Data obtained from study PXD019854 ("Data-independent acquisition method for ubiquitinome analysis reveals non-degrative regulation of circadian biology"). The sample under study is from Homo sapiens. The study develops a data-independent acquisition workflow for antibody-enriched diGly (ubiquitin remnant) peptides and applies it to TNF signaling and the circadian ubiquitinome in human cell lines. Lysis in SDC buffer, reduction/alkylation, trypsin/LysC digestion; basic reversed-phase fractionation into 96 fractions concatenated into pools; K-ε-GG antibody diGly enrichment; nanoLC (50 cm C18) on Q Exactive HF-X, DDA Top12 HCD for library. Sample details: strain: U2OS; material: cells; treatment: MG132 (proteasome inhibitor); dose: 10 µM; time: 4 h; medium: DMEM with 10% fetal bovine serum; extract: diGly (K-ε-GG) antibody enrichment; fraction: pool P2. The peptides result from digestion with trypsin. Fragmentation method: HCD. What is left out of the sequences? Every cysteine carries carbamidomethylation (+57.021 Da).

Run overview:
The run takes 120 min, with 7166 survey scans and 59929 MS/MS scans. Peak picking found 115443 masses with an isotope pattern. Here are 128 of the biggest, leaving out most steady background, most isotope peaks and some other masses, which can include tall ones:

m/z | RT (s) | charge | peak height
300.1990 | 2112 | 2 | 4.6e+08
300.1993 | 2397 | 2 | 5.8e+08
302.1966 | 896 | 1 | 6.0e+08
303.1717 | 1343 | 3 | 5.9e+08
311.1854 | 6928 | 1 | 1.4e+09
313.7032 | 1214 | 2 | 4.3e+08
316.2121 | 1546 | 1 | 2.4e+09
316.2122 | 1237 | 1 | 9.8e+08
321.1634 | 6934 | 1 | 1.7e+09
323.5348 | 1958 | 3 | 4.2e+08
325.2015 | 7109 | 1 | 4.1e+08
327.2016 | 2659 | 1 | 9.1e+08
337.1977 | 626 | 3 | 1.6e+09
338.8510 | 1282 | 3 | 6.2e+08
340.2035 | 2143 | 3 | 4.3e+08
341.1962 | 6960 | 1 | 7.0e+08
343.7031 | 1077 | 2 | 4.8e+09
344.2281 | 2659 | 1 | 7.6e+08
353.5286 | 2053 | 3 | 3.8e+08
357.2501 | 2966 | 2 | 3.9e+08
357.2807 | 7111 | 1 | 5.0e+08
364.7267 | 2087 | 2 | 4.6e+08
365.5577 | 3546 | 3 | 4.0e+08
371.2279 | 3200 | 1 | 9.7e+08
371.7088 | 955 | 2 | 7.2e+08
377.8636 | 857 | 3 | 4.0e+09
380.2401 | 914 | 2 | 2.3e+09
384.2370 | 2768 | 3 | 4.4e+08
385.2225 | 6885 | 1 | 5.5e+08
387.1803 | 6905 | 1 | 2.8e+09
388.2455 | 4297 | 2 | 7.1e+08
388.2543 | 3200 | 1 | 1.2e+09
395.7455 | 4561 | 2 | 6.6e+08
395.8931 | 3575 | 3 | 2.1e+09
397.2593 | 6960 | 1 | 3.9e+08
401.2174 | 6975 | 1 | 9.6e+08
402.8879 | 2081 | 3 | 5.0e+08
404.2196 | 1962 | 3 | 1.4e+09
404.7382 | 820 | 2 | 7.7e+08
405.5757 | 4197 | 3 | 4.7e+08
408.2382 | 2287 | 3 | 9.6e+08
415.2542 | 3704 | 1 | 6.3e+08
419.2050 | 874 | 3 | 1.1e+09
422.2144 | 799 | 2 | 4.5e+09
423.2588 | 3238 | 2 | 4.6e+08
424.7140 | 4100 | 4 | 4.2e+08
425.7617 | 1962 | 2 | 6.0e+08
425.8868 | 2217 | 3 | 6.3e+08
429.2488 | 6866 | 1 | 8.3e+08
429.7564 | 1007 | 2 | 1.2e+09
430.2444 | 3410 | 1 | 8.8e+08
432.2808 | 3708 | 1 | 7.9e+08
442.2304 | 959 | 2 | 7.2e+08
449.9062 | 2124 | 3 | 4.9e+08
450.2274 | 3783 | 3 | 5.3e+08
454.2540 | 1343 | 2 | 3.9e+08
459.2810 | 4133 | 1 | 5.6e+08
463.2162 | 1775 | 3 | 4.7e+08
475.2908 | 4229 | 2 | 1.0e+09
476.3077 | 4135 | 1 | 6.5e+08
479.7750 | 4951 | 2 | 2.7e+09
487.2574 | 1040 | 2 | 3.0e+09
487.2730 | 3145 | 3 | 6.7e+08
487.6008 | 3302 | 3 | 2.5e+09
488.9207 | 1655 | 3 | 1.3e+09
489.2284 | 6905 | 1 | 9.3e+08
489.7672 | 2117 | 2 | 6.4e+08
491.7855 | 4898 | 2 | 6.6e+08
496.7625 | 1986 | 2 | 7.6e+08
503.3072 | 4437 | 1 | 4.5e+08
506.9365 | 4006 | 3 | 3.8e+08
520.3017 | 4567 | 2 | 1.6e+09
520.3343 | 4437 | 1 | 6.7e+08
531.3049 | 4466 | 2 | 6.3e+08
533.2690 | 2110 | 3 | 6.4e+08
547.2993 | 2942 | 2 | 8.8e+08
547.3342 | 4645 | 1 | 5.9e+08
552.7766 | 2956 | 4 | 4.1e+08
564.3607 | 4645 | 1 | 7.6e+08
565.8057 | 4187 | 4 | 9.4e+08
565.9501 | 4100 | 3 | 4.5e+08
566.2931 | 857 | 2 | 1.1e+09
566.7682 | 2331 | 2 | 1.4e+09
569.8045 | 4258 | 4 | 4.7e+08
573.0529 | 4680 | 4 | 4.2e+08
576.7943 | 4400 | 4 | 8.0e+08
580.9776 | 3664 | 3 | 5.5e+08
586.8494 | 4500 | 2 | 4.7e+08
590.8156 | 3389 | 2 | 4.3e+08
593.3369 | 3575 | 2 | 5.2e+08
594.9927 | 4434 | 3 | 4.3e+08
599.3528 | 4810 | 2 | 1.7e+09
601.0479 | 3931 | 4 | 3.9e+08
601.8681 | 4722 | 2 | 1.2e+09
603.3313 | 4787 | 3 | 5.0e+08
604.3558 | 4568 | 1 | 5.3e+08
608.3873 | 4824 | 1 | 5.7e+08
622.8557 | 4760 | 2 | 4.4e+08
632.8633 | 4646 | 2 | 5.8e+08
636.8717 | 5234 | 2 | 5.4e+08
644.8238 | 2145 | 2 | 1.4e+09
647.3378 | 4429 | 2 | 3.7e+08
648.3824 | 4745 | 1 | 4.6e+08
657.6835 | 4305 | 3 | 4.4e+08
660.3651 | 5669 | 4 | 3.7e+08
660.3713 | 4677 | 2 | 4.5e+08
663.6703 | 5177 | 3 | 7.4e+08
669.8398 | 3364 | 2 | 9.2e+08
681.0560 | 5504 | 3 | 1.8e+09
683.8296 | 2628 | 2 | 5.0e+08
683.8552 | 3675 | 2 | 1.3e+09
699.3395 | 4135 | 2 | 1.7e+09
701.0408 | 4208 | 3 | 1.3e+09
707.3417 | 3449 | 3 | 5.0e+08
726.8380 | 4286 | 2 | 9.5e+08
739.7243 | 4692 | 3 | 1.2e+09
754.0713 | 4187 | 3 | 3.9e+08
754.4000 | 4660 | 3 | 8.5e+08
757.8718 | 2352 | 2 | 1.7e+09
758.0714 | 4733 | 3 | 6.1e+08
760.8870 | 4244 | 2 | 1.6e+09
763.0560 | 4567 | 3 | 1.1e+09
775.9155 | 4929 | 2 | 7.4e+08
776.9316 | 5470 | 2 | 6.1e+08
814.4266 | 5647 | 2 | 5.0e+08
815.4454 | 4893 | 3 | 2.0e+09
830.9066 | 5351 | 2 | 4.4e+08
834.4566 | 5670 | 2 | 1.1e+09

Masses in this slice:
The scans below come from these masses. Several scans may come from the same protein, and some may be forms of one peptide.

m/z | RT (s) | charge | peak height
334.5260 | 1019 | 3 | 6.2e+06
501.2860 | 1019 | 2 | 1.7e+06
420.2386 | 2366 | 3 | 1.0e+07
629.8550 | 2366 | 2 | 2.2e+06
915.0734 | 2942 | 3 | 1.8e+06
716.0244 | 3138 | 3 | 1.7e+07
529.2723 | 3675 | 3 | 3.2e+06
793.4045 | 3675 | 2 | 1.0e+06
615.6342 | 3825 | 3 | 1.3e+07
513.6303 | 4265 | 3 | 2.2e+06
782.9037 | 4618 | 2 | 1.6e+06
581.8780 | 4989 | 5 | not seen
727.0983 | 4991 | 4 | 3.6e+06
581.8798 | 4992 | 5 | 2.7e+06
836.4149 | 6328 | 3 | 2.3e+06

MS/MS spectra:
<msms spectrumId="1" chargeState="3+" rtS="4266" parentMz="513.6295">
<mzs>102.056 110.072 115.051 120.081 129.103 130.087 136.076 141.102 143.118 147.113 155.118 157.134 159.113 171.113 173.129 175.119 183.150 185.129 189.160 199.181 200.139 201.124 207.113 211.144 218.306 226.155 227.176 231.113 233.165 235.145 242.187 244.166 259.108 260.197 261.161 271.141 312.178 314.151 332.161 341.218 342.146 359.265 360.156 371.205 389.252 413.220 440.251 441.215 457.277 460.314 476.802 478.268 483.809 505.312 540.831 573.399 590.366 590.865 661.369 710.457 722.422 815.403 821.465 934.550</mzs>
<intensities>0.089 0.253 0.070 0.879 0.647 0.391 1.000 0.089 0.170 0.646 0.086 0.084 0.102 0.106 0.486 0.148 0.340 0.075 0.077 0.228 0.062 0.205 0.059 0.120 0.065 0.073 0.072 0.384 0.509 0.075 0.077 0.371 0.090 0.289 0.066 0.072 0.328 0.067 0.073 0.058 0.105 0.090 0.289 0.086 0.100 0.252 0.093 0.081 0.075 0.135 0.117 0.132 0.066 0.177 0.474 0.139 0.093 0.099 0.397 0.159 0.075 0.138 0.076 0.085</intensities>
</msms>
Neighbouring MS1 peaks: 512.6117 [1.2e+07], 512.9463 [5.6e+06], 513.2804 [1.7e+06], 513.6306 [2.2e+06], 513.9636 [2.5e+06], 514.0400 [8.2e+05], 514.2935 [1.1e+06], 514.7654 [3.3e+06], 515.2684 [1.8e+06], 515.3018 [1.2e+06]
Sequence: (-17.03)-QFTVAGK(+114.04)HLTVLK - 0.99
Protein: Trafficking protein particle complex subunit 14 (TRAPPC14, Q8WVR3)
Ion assignments:
ion	m/z
y(1)	147.113
y(2)	260.197
y(3)	359.265
y(4)	460.314
y(5)	573.399
y(6)	710.457
y(7)²⁺	476.802
y(8)²⁺	505.312
y(9)²⁺	540.831
y(10)²⁺	590.366
b(2)	259.108
b(3)	360.156
y(1)-H2O	129.103
y(1)-NH3	130.087
y(2)-H2O	242.187
b(3)-H2O	342.146
b(4)-H2O	441.215
a(2)	231.113
a(3)	332.161
int. AGK(+114.04)	371.205
imm H	110.072
imm F	120.081
y(10)²⁺ iso1	590.865

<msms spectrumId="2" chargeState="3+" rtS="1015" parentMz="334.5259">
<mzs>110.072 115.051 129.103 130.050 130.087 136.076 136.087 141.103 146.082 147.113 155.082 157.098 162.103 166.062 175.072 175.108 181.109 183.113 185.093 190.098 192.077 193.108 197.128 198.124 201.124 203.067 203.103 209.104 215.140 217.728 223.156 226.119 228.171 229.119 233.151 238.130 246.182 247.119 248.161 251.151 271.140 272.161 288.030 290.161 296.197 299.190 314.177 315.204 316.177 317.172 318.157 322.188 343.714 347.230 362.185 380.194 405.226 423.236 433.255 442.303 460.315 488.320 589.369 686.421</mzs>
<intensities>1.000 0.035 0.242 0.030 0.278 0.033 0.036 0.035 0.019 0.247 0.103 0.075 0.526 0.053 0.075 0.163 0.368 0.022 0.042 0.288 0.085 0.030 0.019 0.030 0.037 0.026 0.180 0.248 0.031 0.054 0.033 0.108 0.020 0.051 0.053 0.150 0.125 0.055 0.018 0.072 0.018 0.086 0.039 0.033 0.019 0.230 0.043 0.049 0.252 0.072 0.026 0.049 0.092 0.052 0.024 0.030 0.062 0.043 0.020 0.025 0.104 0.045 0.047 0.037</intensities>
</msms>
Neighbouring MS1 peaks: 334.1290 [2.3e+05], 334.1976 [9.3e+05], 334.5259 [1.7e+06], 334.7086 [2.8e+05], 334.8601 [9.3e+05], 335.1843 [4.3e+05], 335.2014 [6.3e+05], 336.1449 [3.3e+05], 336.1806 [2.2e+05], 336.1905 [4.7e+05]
Sequence: IDSPTK(+114.04)VK - 0.90
Protein: SCL-interrupting locus protein (STIL, Q15468)
Ion assignments:
ion	m/z
y(1)	147.113
y(2)	246.182
y(3)	488.320
y(4)	589.369
y(5)	686.421
y(5)²⁺	343.714
b(2)	229.119
y(1)-H2O	129.103
y(1)-NH3	130.087
y(2)-H2O	228.171
a(2)	201.124

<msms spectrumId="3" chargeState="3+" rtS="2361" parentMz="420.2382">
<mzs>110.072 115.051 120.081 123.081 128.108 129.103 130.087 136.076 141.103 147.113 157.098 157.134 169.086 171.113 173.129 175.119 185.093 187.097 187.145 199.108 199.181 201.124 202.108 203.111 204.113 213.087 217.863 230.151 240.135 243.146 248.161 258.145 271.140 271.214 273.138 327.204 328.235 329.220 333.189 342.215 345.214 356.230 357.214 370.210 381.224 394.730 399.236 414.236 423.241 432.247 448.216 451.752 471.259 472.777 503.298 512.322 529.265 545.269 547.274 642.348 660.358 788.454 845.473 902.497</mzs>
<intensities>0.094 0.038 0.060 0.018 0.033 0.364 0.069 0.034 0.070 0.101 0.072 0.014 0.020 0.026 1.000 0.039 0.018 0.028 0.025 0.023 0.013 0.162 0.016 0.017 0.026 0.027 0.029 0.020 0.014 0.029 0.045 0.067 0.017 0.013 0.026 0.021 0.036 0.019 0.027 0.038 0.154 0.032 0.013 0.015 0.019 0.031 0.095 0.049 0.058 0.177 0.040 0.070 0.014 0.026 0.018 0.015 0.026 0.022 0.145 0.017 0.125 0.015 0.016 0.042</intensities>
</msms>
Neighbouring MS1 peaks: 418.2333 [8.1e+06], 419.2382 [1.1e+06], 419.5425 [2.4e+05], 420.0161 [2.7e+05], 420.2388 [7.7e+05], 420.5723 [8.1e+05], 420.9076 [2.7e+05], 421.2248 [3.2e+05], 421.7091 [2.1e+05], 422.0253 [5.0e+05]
Sequence: SLGVK(+114.04)IDSPTK - 0.99
Protein: SCL-interrupting locus protein (STIL, Q15468)
Ion assignments:
ion	m/z
y(1)	147.113
y(2)	248.161
y(3)	345.214
y(4)	432.247
y(5)	547.274
y(6)	660.358
y(7)	902.497
y(7)²⁺	451.752
b(2)	201.124
b(3)	258.145
b(4)	357.214
b(7)²⁺	414.236
y(1)-H2O	129.103
y(1)-NH3	130.087
y(3)-H2O	327.204
y(5)-H2O	529.265
y(6)-H2O	642.348
b(3)-H2O	240.135
a(2)	173.129
a(3)	230.151
a(4)	329.220
int. GV	157.098
int. LG	171.113
int. SP	185.093
int. PT	199.108
int. K(+114.04)I-CO	328.235
int. VK(+114.04)	342.215
int. K(+114.04)I	356.230
int. GVK(+114.04)	399.236
int. K(+114.04)ID	471.259
int. LGVK(+114.04)	512.322

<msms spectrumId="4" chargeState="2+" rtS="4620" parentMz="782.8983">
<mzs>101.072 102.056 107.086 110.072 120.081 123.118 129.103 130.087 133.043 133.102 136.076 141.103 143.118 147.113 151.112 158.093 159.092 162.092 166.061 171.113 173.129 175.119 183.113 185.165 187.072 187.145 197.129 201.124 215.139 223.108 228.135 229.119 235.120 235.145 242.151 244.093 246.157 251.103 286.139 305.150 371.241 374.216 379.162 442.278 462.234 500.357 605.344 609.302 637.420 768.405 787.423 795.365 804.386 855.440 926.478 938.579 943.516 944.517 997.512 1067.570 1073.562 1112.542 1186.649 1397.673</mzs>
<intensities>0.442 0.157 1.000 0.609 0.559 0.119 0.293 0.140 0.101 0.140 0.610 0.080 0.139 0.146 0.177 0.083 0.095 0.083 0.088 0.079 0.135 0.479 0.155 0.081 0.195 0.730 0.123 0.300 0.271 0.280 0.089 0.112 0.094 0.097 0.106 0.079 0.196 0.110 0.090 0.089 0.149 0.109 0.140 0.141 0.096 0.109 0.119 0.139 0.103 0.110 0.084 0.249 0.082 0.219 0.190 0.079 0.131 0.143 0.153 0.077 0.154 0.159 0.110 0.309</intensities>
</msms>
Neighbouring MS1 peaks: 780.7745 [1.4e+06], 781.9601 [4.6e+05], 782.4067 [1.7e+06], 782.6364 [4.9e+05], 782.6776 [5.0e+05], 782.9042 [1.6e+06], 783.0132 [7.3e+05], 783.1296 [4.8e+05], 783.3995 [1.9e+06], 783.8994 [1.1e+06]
Sequence: none found

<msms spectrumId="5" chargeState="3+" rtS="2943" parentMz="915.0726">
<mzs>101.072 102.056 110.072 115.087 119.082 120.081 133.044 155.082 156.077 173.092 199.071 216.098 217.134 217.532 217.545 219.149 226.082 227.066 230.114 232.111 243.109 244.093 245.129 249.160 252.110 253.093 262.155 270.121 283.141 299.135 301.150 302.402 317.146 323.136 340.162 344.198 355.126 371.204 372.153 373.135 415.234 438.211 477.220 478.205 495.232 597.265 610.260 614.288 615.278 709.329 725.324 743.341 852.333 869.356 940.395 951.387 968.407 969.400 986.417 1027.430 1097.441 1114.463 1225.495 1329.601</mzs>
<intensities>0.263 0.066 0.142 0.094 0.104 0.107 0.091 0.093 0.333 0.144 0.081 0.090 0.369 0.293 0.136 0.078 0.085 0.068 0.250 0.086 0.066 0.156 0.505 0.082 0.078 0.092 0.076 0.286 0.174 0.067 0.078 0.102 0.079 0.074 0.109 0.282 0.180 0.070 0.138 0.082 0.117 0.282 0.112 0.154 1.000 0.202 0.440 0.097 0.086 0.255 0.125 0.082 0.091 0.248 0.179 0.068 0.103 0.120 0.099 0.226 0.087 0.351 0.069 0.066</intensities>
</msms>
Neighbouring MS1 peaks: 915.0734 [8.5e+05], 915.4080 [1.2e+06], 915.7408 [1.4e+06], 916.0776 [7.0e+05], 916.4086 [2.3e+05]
Sequence: EDQK(+114.04)QNEPFVATQSSACVDGPANH - 0.99
Protein: Potassium channel subfamily K member 1 (KCNK1, O00180)
Ion assignments:
ion	m/z
y(1)	156.077
y(2)	270.121
y(4)	438.211
y(5)	495.232
y(6)	610.260
y(7)	709.329
y(8)	869.356
y(9)	940.395
y(10)	1027.430
y(11)	1114.463
b(3)	373.135
b(4)	615.278
b(5)	743.341
b(7)	986.417
b(10)	1329.601
y(2)-H2O	252.110
y(2)-NH3	253.093
y(5)-NH3	478.205
y(8)-NH3	852.333
y(11)-NH3	1097.441
y(12)-NH3	1225.495
b(2)-H2O	227.066
b(3)-H2O	355.126
b(4)-H2O	597.265
b(4)-H2O²⁺	299.135
b(5)-H2O	725.324
b(7)-H2O	968.407
b(7)-NH3	969.400
a(1)	102.056
int. GP	155.082
int. AT	173.092
int. QS	216.098
int. PF-CO	217.134
int. TQ	230.114
int. QN	243.109
int. DQ	244.093
int. PF	245.129
int. PAN	283.141
int. ATQ	301.150
int. TQS	317.146
int. GPAN	340.162
int. PFV	344.198
int. QK(+114.04)	371.204
int. QNE	372.153
int. PFVA	415.234
int. DQK(+114.04)Q	614.288
imm Q	101.072
imm H	110.072
imm F	120.081
imm C(cam)	133.044

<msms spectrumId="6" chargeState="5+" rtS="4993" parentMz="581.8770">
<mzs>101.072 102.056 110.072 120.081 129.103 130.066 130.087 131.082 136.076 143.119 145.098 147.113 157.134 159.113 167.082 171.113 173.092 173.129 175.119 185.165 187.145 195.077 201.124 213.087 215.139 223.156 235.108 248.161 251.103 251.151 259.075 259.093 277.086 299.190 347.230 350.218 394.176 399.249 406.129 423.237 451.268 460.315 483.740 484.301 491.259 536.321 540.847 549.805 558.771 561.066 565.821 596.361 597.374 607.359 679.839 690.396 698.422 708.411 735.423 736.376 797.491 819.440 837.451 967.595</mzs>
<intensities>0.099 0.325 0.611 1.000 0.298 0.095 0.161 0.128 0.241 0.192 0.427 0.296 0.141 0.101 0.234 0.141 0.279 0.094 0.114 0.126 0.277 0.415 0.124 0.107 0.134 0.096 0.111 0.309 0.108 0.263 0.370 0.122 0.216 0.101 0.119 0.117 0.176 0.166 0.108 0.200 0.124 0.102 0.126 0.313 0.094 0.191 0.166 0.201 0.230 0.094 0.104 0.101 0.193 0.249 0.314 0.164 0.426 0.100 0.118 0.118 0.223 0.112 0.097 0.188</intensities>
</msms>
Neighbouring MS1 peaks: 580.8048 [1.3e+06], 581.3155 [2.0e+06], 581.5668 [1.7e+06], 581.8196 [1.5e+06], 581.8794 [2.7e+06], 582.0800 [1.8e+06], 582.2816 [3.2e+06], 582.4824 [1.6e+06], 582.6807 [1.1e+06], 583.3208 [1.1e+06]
Sequence: EM(+15.99)IVHSVDDFSSALK(+114.04)ALQCHICSK - 0.90
Protein: SCL-interrupting locus protein (STIL, Q15468)
Ion assignments:
ion	m/z
y(1)	147.113
y(3)	394.176
y(9)²⁺	558.771
y(10)²⁺	679.839
y(11)²⁺	736.376
y(11)³⁺	491.259
b(2)	277.086
y(1)-H2O	129.103
y(1)-NH3	130.087
b(2)-CH4SO	213.087
b(2)-H2O	259.075
a(1)	102.056
int. IVH	350.218
imm Q	101.072
imm H	110.072
imm F	120.081
Further peaks fit a co-eluting peptide: TALHLATEM(+15.99)EELGLVTHLVTK, 4+, precursor 581.32. Ions: b(2) 173.092, y(2) 248.161, y(3) 347.230, b(4) 423.237, y(4) 460.315, b(5) 536.321, y(5) 597.374, b(6) 607.359, y(6) 698.422, b(7) 708.411, y(7) 797.491, b(8) 837.451, y(9) 967.595

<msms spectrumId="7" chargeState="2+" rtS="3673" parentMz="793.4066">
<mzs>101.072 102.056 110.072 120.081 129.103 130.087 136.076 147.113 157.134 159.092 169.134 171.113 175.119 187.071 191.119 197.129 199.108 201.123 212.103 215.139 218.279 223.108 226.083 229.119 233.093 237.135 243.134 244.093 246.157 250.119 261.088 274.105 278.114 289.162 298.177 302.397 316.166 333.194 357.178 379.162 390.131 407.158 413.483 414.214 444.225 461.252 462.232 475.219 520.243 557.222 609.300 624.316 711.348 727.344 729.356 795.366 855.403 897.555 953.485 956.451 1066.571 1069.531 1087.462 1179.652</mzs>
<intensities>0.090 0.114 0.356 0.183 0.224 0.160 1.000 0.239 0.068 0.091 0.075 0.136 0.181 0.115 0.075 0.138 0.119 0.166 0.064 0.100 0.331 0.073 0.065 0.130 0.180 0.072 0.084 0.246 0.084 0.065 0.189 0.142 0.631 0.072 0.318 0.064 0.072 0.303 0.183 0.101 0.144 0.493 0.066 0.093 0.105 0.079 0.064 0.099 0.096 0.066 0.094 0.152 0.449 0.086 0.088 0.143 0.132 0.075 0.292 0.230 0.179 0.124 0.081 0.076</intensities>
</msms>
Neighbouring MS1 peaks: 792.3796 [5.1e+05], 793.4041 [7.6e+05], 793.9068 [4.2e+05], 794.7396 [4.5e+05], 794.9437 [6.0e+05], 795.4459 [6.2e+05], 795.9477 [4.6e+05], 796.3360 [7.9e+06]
Sequence: YNELLK(+114.04)SYQWK - 0.99
Protein: Clusterin (CLU, P10909)
Ion assignments:
ion	m/z
y(1)	147.113
y(2)	333.194
y(3)	461.252
y(4)	624.316
y(5)	711.348
y(6)	953.485
y(7)	1066.571
y(8)	1179.652
b(2)	278.114
b(3)	407.158
b(4)	520.243
y(1)-H2O	129.103
y(1)-NH3	130.087
y(2)-NH3	316.166
y(3)-NH3	444.225
b(2)-NH3	261.088
b(3)-NH3	390.131
a(2)	250.119
a(3)	379.162
int. EL-CO	215.139
int. NE-H2O	226.083
int. EL	243.134
int. NE	244.093
int. NEL	357.178
imm Q	101.072
imm E	102.056
imm Y	136.076
imm W	159.092

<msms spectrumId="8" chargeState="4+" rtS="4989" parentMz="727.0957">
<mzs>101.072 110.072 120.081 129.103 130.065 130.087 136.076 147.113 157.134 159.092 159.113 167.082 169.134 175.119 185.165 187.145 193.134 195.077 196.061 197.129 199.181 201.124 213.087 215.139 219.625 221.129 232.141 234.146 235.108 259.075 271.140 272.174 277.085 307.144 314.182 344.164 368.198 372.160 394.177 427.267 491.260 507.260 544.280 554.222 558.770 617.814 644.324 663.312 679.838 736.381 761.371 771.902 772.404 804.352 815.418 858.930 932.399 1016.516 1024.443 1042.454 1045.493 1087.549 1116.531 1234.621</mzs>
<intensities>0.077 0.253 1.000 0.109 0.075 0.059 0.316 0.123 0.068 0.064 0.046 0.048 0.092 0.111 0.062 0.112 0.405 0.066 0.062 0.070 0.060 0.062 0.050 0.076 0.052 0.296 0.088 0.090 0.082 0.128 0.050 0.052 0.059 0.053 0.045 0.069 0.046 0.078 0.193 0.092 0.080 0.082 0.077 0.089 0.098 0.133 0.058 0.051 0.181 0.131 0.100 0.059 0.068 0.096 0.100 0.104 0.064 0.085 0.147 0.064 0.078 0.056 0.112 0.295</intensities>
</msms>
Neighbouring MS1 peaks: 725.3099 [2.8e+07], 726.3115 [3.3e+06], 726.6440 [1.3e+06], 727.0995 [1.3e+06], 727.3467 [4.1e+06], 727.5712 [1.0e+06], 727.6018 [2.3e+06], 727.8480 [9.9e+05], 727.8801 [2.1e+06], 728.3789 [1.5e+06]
The same neutral mass as scan 6, in a different charge state and at about the same time. Recurring here: that scan's b(2), y(1), y(3), y(9)²⁺, y(10)²⁺, y(11)²⁺ and y(11)³⁺.
Sequence: EM(+15.99)IVHSVDDFSSALK(+114.04)ALQCHICSK - 0.99
Protein: SCL-interrupting locus protein (STIL, Q15468)
Ion assignments:
ion	m/z
y(1)	147.113
y(2)	234.146
y(3)	394.177
y(4)	507.260
y(5)	644.324
y(6)	804.352
y(8)	1045.493
y(9)	1116.531
y(9)²⁺	558.770
y(10)²⁺	679.838
y(11)²⁺	736.381
y(11)³⁺	491.260
y(12)²⁺	771.902
y(13)²⁺	815.418
y(14)²⁺	858.930
b(2)	277.085
b(9)	1042.454
y(1)-H2O	129.103
y(1)-NH3	130.087
b(2)-CH4SO	213.087
b(2)-H2O	259.075
b(3)-H2O	372.160
b(9)-H2O	1024.443
int. FS	235.108
int. K(+114.04)A	314.182
int. ALK(+114.04)	427.267
imm Q	101.072
imm H	110.072
imm F	120.081
y(12)²⁺ iso1	772.404

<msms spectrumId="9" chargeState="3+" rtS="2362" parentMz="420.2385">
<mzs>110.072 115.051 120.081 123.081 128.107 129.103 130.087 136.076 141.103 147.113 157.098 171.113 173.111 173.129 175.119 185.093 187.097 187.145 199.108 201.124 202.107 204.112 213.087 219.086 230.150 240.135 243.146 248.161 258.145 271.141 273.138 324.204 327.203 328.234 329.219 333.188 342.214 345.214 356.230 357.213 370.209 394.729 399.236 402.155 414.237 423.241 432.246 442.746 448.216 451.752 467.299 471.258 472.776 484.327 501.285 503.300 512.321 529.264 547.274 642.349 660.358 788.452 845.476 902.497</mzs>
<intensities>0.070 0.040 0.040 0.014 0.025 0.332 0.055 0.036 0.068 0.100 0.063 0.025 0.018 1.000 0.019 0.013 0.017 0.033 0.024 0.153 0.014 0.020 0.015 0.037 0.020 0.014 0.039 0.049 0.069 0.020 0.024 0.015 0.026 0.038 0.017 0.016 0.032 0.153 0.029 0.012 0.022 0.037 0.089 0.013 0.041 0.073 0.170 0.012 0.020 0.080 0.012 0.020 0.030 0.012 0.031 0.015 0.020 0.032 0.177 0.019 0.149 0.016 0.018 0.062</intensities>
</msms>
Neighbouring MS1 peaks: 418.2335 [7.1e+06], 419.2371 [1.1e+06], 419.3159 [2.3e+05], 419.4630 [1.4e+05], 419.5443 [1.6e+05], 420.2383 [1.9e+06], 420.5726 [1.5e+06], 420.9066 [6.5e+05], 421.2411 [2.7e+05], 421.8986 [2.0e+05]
The same precursor as scan 3 and at about the same time. Recurring here: scan 3's y(1), y(2), y(3), y(4), y(5), y(6), y(7) and y(7)²⁺.
Sequence: SLGVK(+114.04)IDSPTK - 0.99
Protein: SCL-interrupting locus protein (STIL, Q15468)
Ion assignments:
ion	m/z
y(1)	147.113
y(2)	248.161
y(3)	345.214
y(3)²⁺	173.111
y(4)	432.246
y(5)	547.274
y(6)	660.358
y(7)	902.497
y(7)²⁺	451.752
y(8)²⁺	501.285
b(2)	201.124
b(3)	258.145
b(4)	357.213
b(7)²⁺	414.237
y(1)-H2O	129.103
y(1)-NH3	130.087
y(3)-H2O	327.203
y(5)-H2O	529.264
y(6)-H2O	642.349
y(7)-H2O²⁺	442.746
b(3)-H2O	240.135
a(2)	173.129
a(3)	230.150
a(4)	329.219
int. GV	157.098
int. LG	171.113
int. SP	185.093
int. PT	199.108
int. K(+114.04)I-CO	328.234
int. VK(+114.04)	342.214
int. K(+114.04)I	356.230
int. GVK(+114.04)	399.236
int. K(+114.04)ID	471.258
int. LGVK(+114.04)	512.321

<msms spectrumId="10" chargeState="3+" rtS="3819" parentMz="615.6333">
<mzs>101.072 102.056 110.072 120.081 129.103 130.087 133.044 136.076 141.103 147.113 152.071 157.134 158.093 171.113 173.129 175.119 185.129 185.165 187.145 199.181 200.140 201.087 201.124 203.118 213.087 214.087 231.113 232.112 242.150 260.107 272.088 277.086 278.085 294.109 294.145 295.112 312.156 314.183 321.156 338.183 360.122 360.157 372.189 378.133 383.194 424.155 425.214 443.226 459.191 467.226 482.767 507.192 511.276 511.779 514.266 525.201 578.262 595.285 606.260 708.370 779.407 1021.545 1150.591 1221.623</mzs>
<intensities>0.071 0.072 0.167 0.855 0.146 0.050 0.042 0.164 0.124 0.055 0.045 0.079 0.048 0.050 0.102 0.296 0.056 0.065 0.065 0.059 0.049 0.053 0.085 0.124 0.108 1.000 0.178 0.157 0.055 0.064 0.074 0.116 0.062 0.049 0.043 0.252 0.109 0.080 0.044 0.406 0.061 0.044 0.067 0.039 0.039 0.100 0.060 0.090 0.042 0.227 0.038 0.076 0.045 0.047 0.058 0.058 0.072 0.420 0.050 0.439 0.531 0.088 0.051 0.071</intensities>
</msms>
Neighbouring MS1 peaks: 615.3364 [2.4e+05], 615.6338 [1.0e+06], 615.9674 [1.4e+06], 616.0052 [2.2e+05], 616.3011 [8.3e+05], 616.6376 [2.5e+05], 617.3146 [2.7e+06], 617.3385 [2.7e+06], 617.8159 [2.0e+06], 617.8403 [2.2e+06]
Sequence: FM(+15.99)ETVAEK(+114.04)ALQEYR - 0.99
Protein: Clusterin (CLU, P10909)
Ion assignments:
ion	m/z
y(1)	175.119
y(2)	338.183
y(3)	467.226
y(4)	595.285
y(5)	708.370
y(6)	779.407
y(7)	1021.545
y(7)²⁺	511.276
y(8)	1150.591
y(9)	1221.623
b(2)	295.112
b(3)	424.155
b(4)	525.201
y(1)-NH3	158.093
y(2)-NH3	321.156
y(4)-NH3	578.262
b(2)-CH4SO	231.113
b(3)-CH4SO	360.157
b(4)-H2O	507.192
b(5)-H2O	606.260
int. AL-CO	157.134
int. VA	171.113
int. TV-CO	173.129
int. AL	185.129
int. AE	201.087
int. TV	201.124
int. LQ	242.150
int. M(+15.99)E	277.086
int. K(+114.04)A	314.183
int. M(+15.99)ET-H2O	360.122
int. EK(+114.04)	372.189
int. M(+15.99)ET	378.133
int. AEK(+114.04)-H2O	425.214
int. AEK(+114.04)	443.226
int. AEK(+114.04)A	514.266
imm Q	101.072
imm E	102.056
imm F	120.081
imm Y	136.076
y(7)²⁺ iso1	511.779

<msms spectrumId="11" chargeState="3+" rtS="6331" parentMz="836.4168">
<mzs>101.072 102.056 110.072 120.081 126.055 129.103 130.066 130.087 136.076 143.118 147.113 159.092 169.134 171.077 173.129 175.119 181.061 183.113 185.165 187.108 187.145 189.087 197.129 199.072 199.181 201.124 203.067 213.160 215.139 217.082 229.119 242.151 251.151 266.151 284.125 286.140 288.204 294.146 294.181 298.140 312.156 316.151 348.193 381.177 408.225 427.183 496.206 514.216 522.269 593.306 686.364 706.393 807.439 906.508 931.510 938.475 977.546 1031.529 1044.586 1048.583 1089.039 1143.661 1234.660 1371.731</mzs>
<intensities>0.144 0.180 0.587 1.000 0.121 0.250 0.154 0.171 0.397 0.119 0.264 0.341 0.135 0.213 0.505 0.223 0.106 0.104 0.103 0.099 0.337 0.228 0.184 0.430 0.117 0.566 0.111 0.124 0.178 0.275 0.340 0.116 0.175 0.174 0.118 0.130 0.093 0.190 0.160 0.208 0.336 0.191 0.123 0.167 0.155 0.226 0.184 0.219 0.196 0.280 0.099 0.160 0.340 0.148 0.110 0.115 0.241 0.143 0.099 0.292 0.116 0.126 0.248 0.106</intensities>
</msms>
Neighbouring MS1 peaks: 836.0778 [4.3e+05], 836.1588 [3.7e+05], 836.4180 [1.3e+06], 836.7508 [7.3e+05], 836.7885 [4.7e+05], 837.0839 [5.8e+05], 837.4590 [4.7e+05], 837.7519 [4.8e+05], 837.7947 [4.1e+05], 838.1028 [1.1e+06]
Sequence: ESLDSVEFDLHWAAVTLANNFK isolated at M+1 - 0.99
Protein: SCL-interrupting locus protein (STIL, Q15468)
Ion assignments:
ion	m/z
y(1)	147.113
y(2)	294.181
y(3)	408.225
y(4)	522.269
y(5)	593.306
y(6)	706.393
y(7)	807.439
y(8)	906.508
y(9)	977.546
y(10)	1048.583
y(11)	1234.660
y(12)	1371.731
y(12)²⁺	686.364
y(16)²⁺	938.475
y(18)²⁺	1031.529
y(19)²⁺	1089.039
b(2)	217.082
y(1)-H2O	129.103
y(1)-NH3	130.087
b(2)-H2O	199.072
b(3)-H2O	312.156
b(4)-H2O	427.183
b(5)-H2O	514.216
a(1)	102.056
a(2)	189.087
int. SL-CO	173.129
int. SL-H2O	183.113
int. SV	187.108
int. TL-CO	187.145
int. TL-H2O	197.129
int. SL	201.124
int. DS	203.067
int. TL	215.139
int. LD	229.119
int. AAV	242.151
int. LH	251.151
int. SLD-H2O	298.140
int. SLD	316.151
imm H	110.072
imm F	120.081
imm W	159.092

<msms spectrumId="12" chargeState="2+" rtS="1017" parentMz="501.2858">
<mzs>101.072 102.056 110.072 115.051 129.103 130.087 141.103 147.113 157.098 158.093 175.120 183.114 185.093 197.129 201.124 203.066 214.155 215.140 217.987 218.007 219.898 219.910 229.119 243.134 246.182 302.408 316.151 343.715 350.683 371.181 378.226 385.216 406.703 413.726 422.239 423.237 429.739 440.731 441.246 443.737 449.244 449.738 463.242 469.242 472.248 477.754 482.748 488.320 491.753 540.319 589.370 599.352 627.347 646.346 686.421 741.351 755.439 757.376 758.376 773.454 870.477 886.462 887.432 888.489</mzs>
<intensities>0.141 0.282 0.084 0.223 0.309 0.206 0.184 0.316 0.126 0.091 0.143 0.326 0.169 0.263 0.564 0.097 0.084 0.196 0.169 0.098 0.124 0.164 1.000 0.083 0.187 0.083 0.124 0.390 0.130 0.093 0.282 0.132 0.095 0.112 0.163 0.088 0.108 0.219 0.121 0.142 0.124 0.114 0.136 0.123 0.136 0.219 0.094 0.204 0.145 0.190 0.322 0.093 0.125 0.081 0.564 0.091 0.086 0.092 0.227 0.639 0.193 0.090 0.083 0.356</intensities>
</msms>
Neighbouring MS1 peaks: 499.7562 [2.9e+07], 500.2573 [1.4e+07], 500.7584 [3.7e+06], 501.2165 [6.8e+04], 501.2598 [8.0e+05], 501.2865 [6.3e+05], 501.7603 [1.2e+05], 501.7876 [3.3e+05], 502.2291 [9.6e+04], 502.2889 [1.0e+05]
Same neutral mass as scan 2, at another charge and at about the same time. The peaks in common include that scan's b(2), y(1), y(2), y(3), y(4), y(5) and y(5)²⁺.
Sequence: IDSPTK(+114.04)VK - 0.99
Protein: SCL-interrupting locus protein (STIL, Q15468)
Ion assignments:
ion	m/z
y(1)	147.113
y(2)	246.182
y(3)	488.320
y(4)	589.370
y(5)	686.421
y(5)²⁺	343.715
y(6)	773.454
y(7)	888.489
b(2)	229.119
b(3)	316.151
y(1)-H2O	129.103
y(1)-NH3	130.087
y(6)-H2O	755.439
y(6)-H2O²⁺	378.226
y(7)-H2O	870.477
a(2)	201.124
int. SP-CO	157.098
int. SP	185.093
int. DS	203.066
int. PTK(+114.04)-H2O	423.237
int. PTK(+114.04)	441.246
int. PTK(+114.04)V	540.319

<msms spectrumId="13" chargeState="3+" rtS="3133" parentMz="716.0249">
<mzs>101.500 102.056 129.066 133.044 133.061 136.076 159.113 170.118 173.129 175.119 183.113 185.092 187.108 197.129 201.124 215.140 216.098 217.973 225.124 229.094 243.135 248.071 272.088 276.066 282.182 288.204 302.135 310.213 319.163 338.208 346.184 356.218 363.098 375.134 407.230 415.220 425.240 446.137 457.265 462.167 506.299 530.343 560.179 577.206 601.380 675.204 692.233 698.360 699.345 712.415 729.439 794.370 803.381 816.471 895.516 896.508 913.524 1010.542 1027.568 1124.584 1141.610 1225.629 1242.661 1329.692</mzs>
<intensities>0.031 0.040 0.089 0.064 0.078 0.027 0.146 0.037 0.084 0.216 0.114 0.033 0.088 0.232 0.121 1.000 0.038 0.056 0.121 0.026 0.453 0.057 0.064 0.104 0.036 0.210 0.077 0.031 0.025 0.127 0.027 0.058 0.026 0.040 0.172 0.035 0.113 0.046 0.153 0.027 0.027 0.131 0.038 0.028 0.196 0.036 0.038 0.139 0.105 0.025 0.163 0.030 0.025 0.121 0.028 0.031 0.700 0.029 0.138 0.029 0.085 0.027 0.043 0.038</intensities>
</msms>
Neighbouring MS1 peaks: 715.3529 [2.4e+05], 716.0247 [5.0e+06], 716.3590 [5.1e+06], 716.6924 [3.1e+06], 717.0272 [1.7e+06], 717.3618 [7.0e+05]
Sequence: EILSVDCSTNNPSQAK(+114.04)LR - 0.99
Protein: Clusterin (CLU, P10909)
Ion assignments:
ion	m/z
y(1)	175.119
y(2)	288.204
y(3)	530.343
y(4)	601.380
y(5)	729.439
y(6)	816.471
y(7)	913.524
y(7)²⁺	457.265
y(8)	1027.568
y(9)	1141.610
y(10)	1242.661
y(11)	1329.692
b(2)	243.135
b(3)	356.218
y(5)-NH3	712.415
y(7)-H2O	895.516
y(8)-NH3	1010.542
y(9)-NH3	1124.584
y(10)-NH3	1225.629
y(13)-NH3²⁺	794.370
b(2)-H2O	225.124
b(3)-H2O	338.208
b(4)-H2O	425.240
a(1)	102.056
a(2)	215.140
int. SV-CO	159.113
int. LS-CO	173.129
int. LS-H2O	183.113
int. PS	185.092
int. SV	187.108
int. LS	201.124
int. TN	216.098
int. NN	229.094
int. CS	248.071
int. DC	276.066
int. SVD	302.135
int. DCS	363.098
int. VDC	375.134
int. LSVD	415.220
int. SVDC	462.167
imm C(cam)	133.044

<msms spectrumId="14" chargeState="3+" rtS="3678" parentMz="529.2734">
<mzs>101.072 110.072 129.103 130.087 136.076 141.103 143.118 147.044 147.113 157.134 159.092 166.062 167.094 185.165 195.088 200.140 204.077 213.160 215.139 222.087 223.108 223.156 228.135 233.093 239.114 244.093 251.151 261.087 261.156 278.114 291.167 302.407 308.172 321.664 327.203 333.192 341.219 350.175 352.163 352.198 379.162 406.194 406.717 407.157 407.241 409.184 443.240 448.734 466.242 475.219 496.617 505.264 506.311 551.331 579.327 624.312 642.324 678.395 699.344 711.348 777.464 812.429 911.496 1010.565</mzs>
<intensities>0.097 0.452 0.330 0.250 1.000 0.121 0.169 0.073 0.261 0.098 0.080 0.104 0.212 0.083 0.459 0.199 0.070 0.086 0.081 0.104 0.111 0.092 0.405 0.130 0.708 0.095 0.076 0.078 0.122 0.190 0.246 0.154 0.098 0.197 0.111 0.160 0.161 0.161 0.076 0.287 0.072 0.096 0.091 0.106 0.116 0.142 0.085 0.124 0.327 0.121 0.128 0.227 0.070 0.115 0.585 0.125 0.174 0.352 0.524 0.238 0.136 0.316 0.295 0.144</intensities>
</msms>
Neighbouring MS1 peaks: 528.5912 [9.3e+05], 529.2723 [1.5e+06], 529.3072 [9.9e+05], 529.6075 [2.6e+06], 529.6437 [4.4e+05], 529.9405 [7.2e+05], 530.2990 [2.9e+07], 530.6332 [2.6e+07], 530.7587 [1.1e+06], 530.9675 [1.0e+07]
Same neutral mass as scan 7, in a different charge state and at about the same time. Recurring here: scan 7's b(2), b(3), y(1), y(2), y(4) and y(5).
Sequence: YNELLK(+114.04)SYQWK - 0.99
Protein: Clusterin (CLU, P10909)
Ion assignments:
ion	m/z
y(1)	147.113
y(2)	333.192
y(4)	624.312
y(5)	711.348
b(2)	278.114
b(3)	407.157
y(1)-H2O	129.103
y(1)-NH3	130.087
y(3)-H2O	443.240
b(2)-NH3	261.087
a(3)	379.162
imm Q	101.072
imm Y	136.076
imm W	159.092

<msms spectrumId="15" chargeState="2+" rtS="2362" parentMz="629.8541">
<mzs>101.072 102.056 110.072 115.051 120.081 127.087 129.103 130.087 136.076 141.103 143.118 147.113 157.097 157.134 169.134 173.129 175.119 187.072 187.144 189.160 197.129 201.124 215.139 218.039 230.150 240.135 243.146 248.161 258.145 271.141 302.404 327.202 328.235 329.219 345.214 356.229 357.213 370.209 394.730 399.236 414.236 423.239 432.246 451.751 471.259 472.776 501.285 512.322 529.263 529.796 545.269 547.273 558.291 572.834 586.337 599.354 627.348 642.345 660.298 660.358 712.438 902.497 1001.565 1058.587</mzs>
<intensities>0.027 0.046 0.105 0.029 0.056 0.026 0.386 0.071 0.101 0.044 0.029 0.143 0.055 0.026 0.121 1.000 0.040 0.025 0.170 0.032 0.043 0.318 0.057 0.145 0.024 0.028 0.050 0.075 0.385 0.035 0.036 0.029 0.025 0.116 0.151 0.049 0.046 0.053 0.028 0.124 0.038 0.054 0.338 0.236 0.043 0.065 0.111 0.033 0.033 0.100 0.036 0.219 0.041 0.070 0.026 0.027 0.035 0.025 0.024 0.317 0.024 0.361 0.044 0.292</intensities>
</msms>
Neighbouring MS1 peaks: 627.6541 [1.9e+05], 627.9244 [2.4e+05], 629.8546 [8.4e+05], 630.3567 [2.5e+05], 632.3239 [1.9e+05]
The same neutral mass as scan 9, in a different charge state and at about the same time. The peaks in common include that scan's y(2), y(3), y(4), y(5), y(6), y(7), y(7)²⁺ and y(8)²⁺.
Sequence: SLGVK(+114.04)IDSPTK - 0.99
Protein: SCL-interrupting locus protein (STIL, Q15468)
Ion assignments:
ion	m/z
y(1)	147.113
y(2)	248.161
y(3)	345.214
y(4)	432.246
y(5)	547.273
y(6)	660.358
y(7)	902.497
y(7)²⁺	451.751
y(8)	1001.565
y(8)²⁺	501.285
y(9)	1058.587
y(9)²⁺	529.796
y(10)²⁺	586.337
b(2)	201.124
b(3)	258.145
b(4)	357.213
b(5)	599.354
b(6)	712.438
b(7)²⁺	414.236
y(1)-H2O	129.103
y(1)-NH3	130.087
y(3)-H2O	327.202
y(5)-H2O	529.263
y(6)-H2O	642.345
b(3)-H2O	240.135
a(2)	173.129
a(3)	230.150
a(4)	329.219
int. GV	157.097
int. K(+114.04)I-CO	328.235
int. K(+114.04)I	356.229
int. GVK(+114.04)	399.236
int. K(+114.04)ID	471.259
int. LGVK(+114.04)	512.322
int. K(+114.04)IDS	558.291

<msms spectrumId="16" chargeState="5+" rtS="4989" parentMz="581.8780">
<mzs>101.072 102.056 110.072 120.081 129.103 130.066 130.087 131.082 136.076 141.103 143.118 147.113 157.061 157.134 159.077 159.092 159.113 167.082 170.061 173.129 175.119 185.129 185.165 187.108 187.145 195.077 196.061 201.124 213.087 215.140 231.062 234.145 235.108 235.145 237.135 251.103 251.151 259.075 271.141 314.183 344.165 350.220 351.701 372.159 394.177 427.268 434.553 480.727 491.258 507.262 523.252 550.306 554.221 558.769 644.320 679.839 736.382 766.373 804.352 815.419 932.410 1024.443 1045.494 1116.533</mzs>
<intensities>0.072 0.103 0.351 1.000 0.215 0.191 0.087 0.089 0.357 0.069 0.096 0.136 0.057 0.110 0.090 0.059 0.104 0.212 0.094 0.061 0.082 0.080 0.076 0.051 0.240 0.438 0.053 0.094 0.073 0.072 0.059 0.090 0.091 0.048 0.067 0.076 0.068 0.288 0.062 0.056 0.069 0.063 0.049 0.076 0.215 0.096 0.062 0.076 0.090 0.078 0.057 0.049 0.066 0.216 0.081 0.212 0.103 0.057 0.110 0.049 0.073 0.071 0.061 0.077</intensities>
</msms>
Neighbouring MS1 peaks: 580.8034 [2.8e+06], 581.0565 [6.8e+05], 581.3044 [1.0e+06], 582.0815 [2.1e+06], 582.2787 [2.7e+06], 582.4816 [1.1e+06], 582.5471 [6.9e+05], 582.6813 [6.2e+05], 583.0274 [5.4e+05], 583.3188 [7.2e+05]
The same neutral mass as scan 8, at another charge and at about the same time. Recurring here: scan 8's y(6), y(8), y(9), y(9)²⁺, y(10)²⁺, y(11)²⁺, y(11)³⁺ and y(13)²⁺.
Sequence: EM(+15.99)IVHSVDDFSSALK(+114.04)ALQCHICSK - 0.99
Protein: SCL-interrupting locus protein (STIL, Q15468)
Ion assignments:
ion	m/z
y(1)	147.113
y(2)	234.145
y(3)	394.177
y(4)	507.262
y(5)	644.320
y(6)	804.352
y(7)	932.410
y(8)	1045.494
y(8)²⁺	523.252
y(9)	1116.533
y(9)²⁺	558.769
y(10)²⁺	679.839
y(11)²⁺	736.382
y(11)³⁺	491.258
y(13)²⁺	815.419
y(1)-H2O	129.103
y(1)-NH3	130.087
b(2)-CH4SO	213.087
b(2)-H2O	259.075
b(3)-H2O	372.159
b(9)-H2O	1024.443
a(1)	102.056
int. SA-CO	131.082
int. AL-CO	157.134
int. SA	159.077
int. SV-CO	159.113
int. AL	185.129
int. SV	187.108
int. DD	231.062
int. FS	235.108
int. VH	237.135
int. HI	251.151
int. K(+114.04)A	314.183
int. IVH	350.220
int. ALK(+114.04)	427.268
imm Q	101.072
imm H	110.072
imm F	120.081

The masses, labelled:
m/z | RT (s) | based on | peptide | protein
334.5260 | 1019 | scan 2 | IDSPTK(+114.04)VK | STIL
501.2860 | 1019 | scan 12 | IDSPTK(+114.04)VK | STIL
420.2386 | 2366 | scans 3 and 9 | SLGVK(+114.04)IDSPTK | STIL
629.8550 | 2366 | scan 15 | SLGVK(+114.04)IDSPTK | STIL
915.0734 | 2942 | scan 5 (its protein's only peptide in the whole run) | EDQK(+114.04)QNEPFVATQSSACVDGPANH | KCNK1 (rests on one peptide)
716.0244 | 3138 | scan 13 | EILSVDCSTNNPSQAK(+114.04)LR | CLU
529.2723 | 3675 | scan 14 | YNELLK(+114.04)SYQWK | CLU
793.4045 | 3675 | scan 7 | YNELLK(+114.04)SYQWK | CLU
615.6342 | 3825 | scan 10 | FM(+15.99)ETVAEK(+114.04)ALQEYR | CLU
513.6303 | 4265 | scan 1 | (-17.03)-QFTVAGK(+114.04)HLTVLK | TRAPPC14
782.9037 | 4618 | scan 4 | unassigned | -
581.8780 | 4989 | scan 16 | EM(+15.99)IVHSVDDFSSALK(+114.04)ALQCHICSK | STIL
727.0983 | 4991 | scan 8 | EM(+15.99)IVHSVDDFSSALK(+114.04)ALQCHICSK | STIL
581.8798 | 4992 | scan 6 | EM(+15.99)IVHSVDDFSSALK(+114.04)ALQCHICSK | STIL
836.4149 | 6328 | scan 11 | ESLDSVEFDLHWAAVTLANNFK isolated at M+1 | STIL

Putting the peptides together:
- Scans 2, 3, 6, 8, 9, 11, 12, 15 and 16: 4 peptides of SCL-interrupting locus protein (STIL, Q15468). These scans cover residues 137-160, 179-200 and 1004-1016 of its 1287 residues.
- Scans 7, 10, 13 and 14: 3 peptides of Clusterin (CLU, P10909). These scans cover residues 307-324, 341-351 and 430-443 of its 449 residues.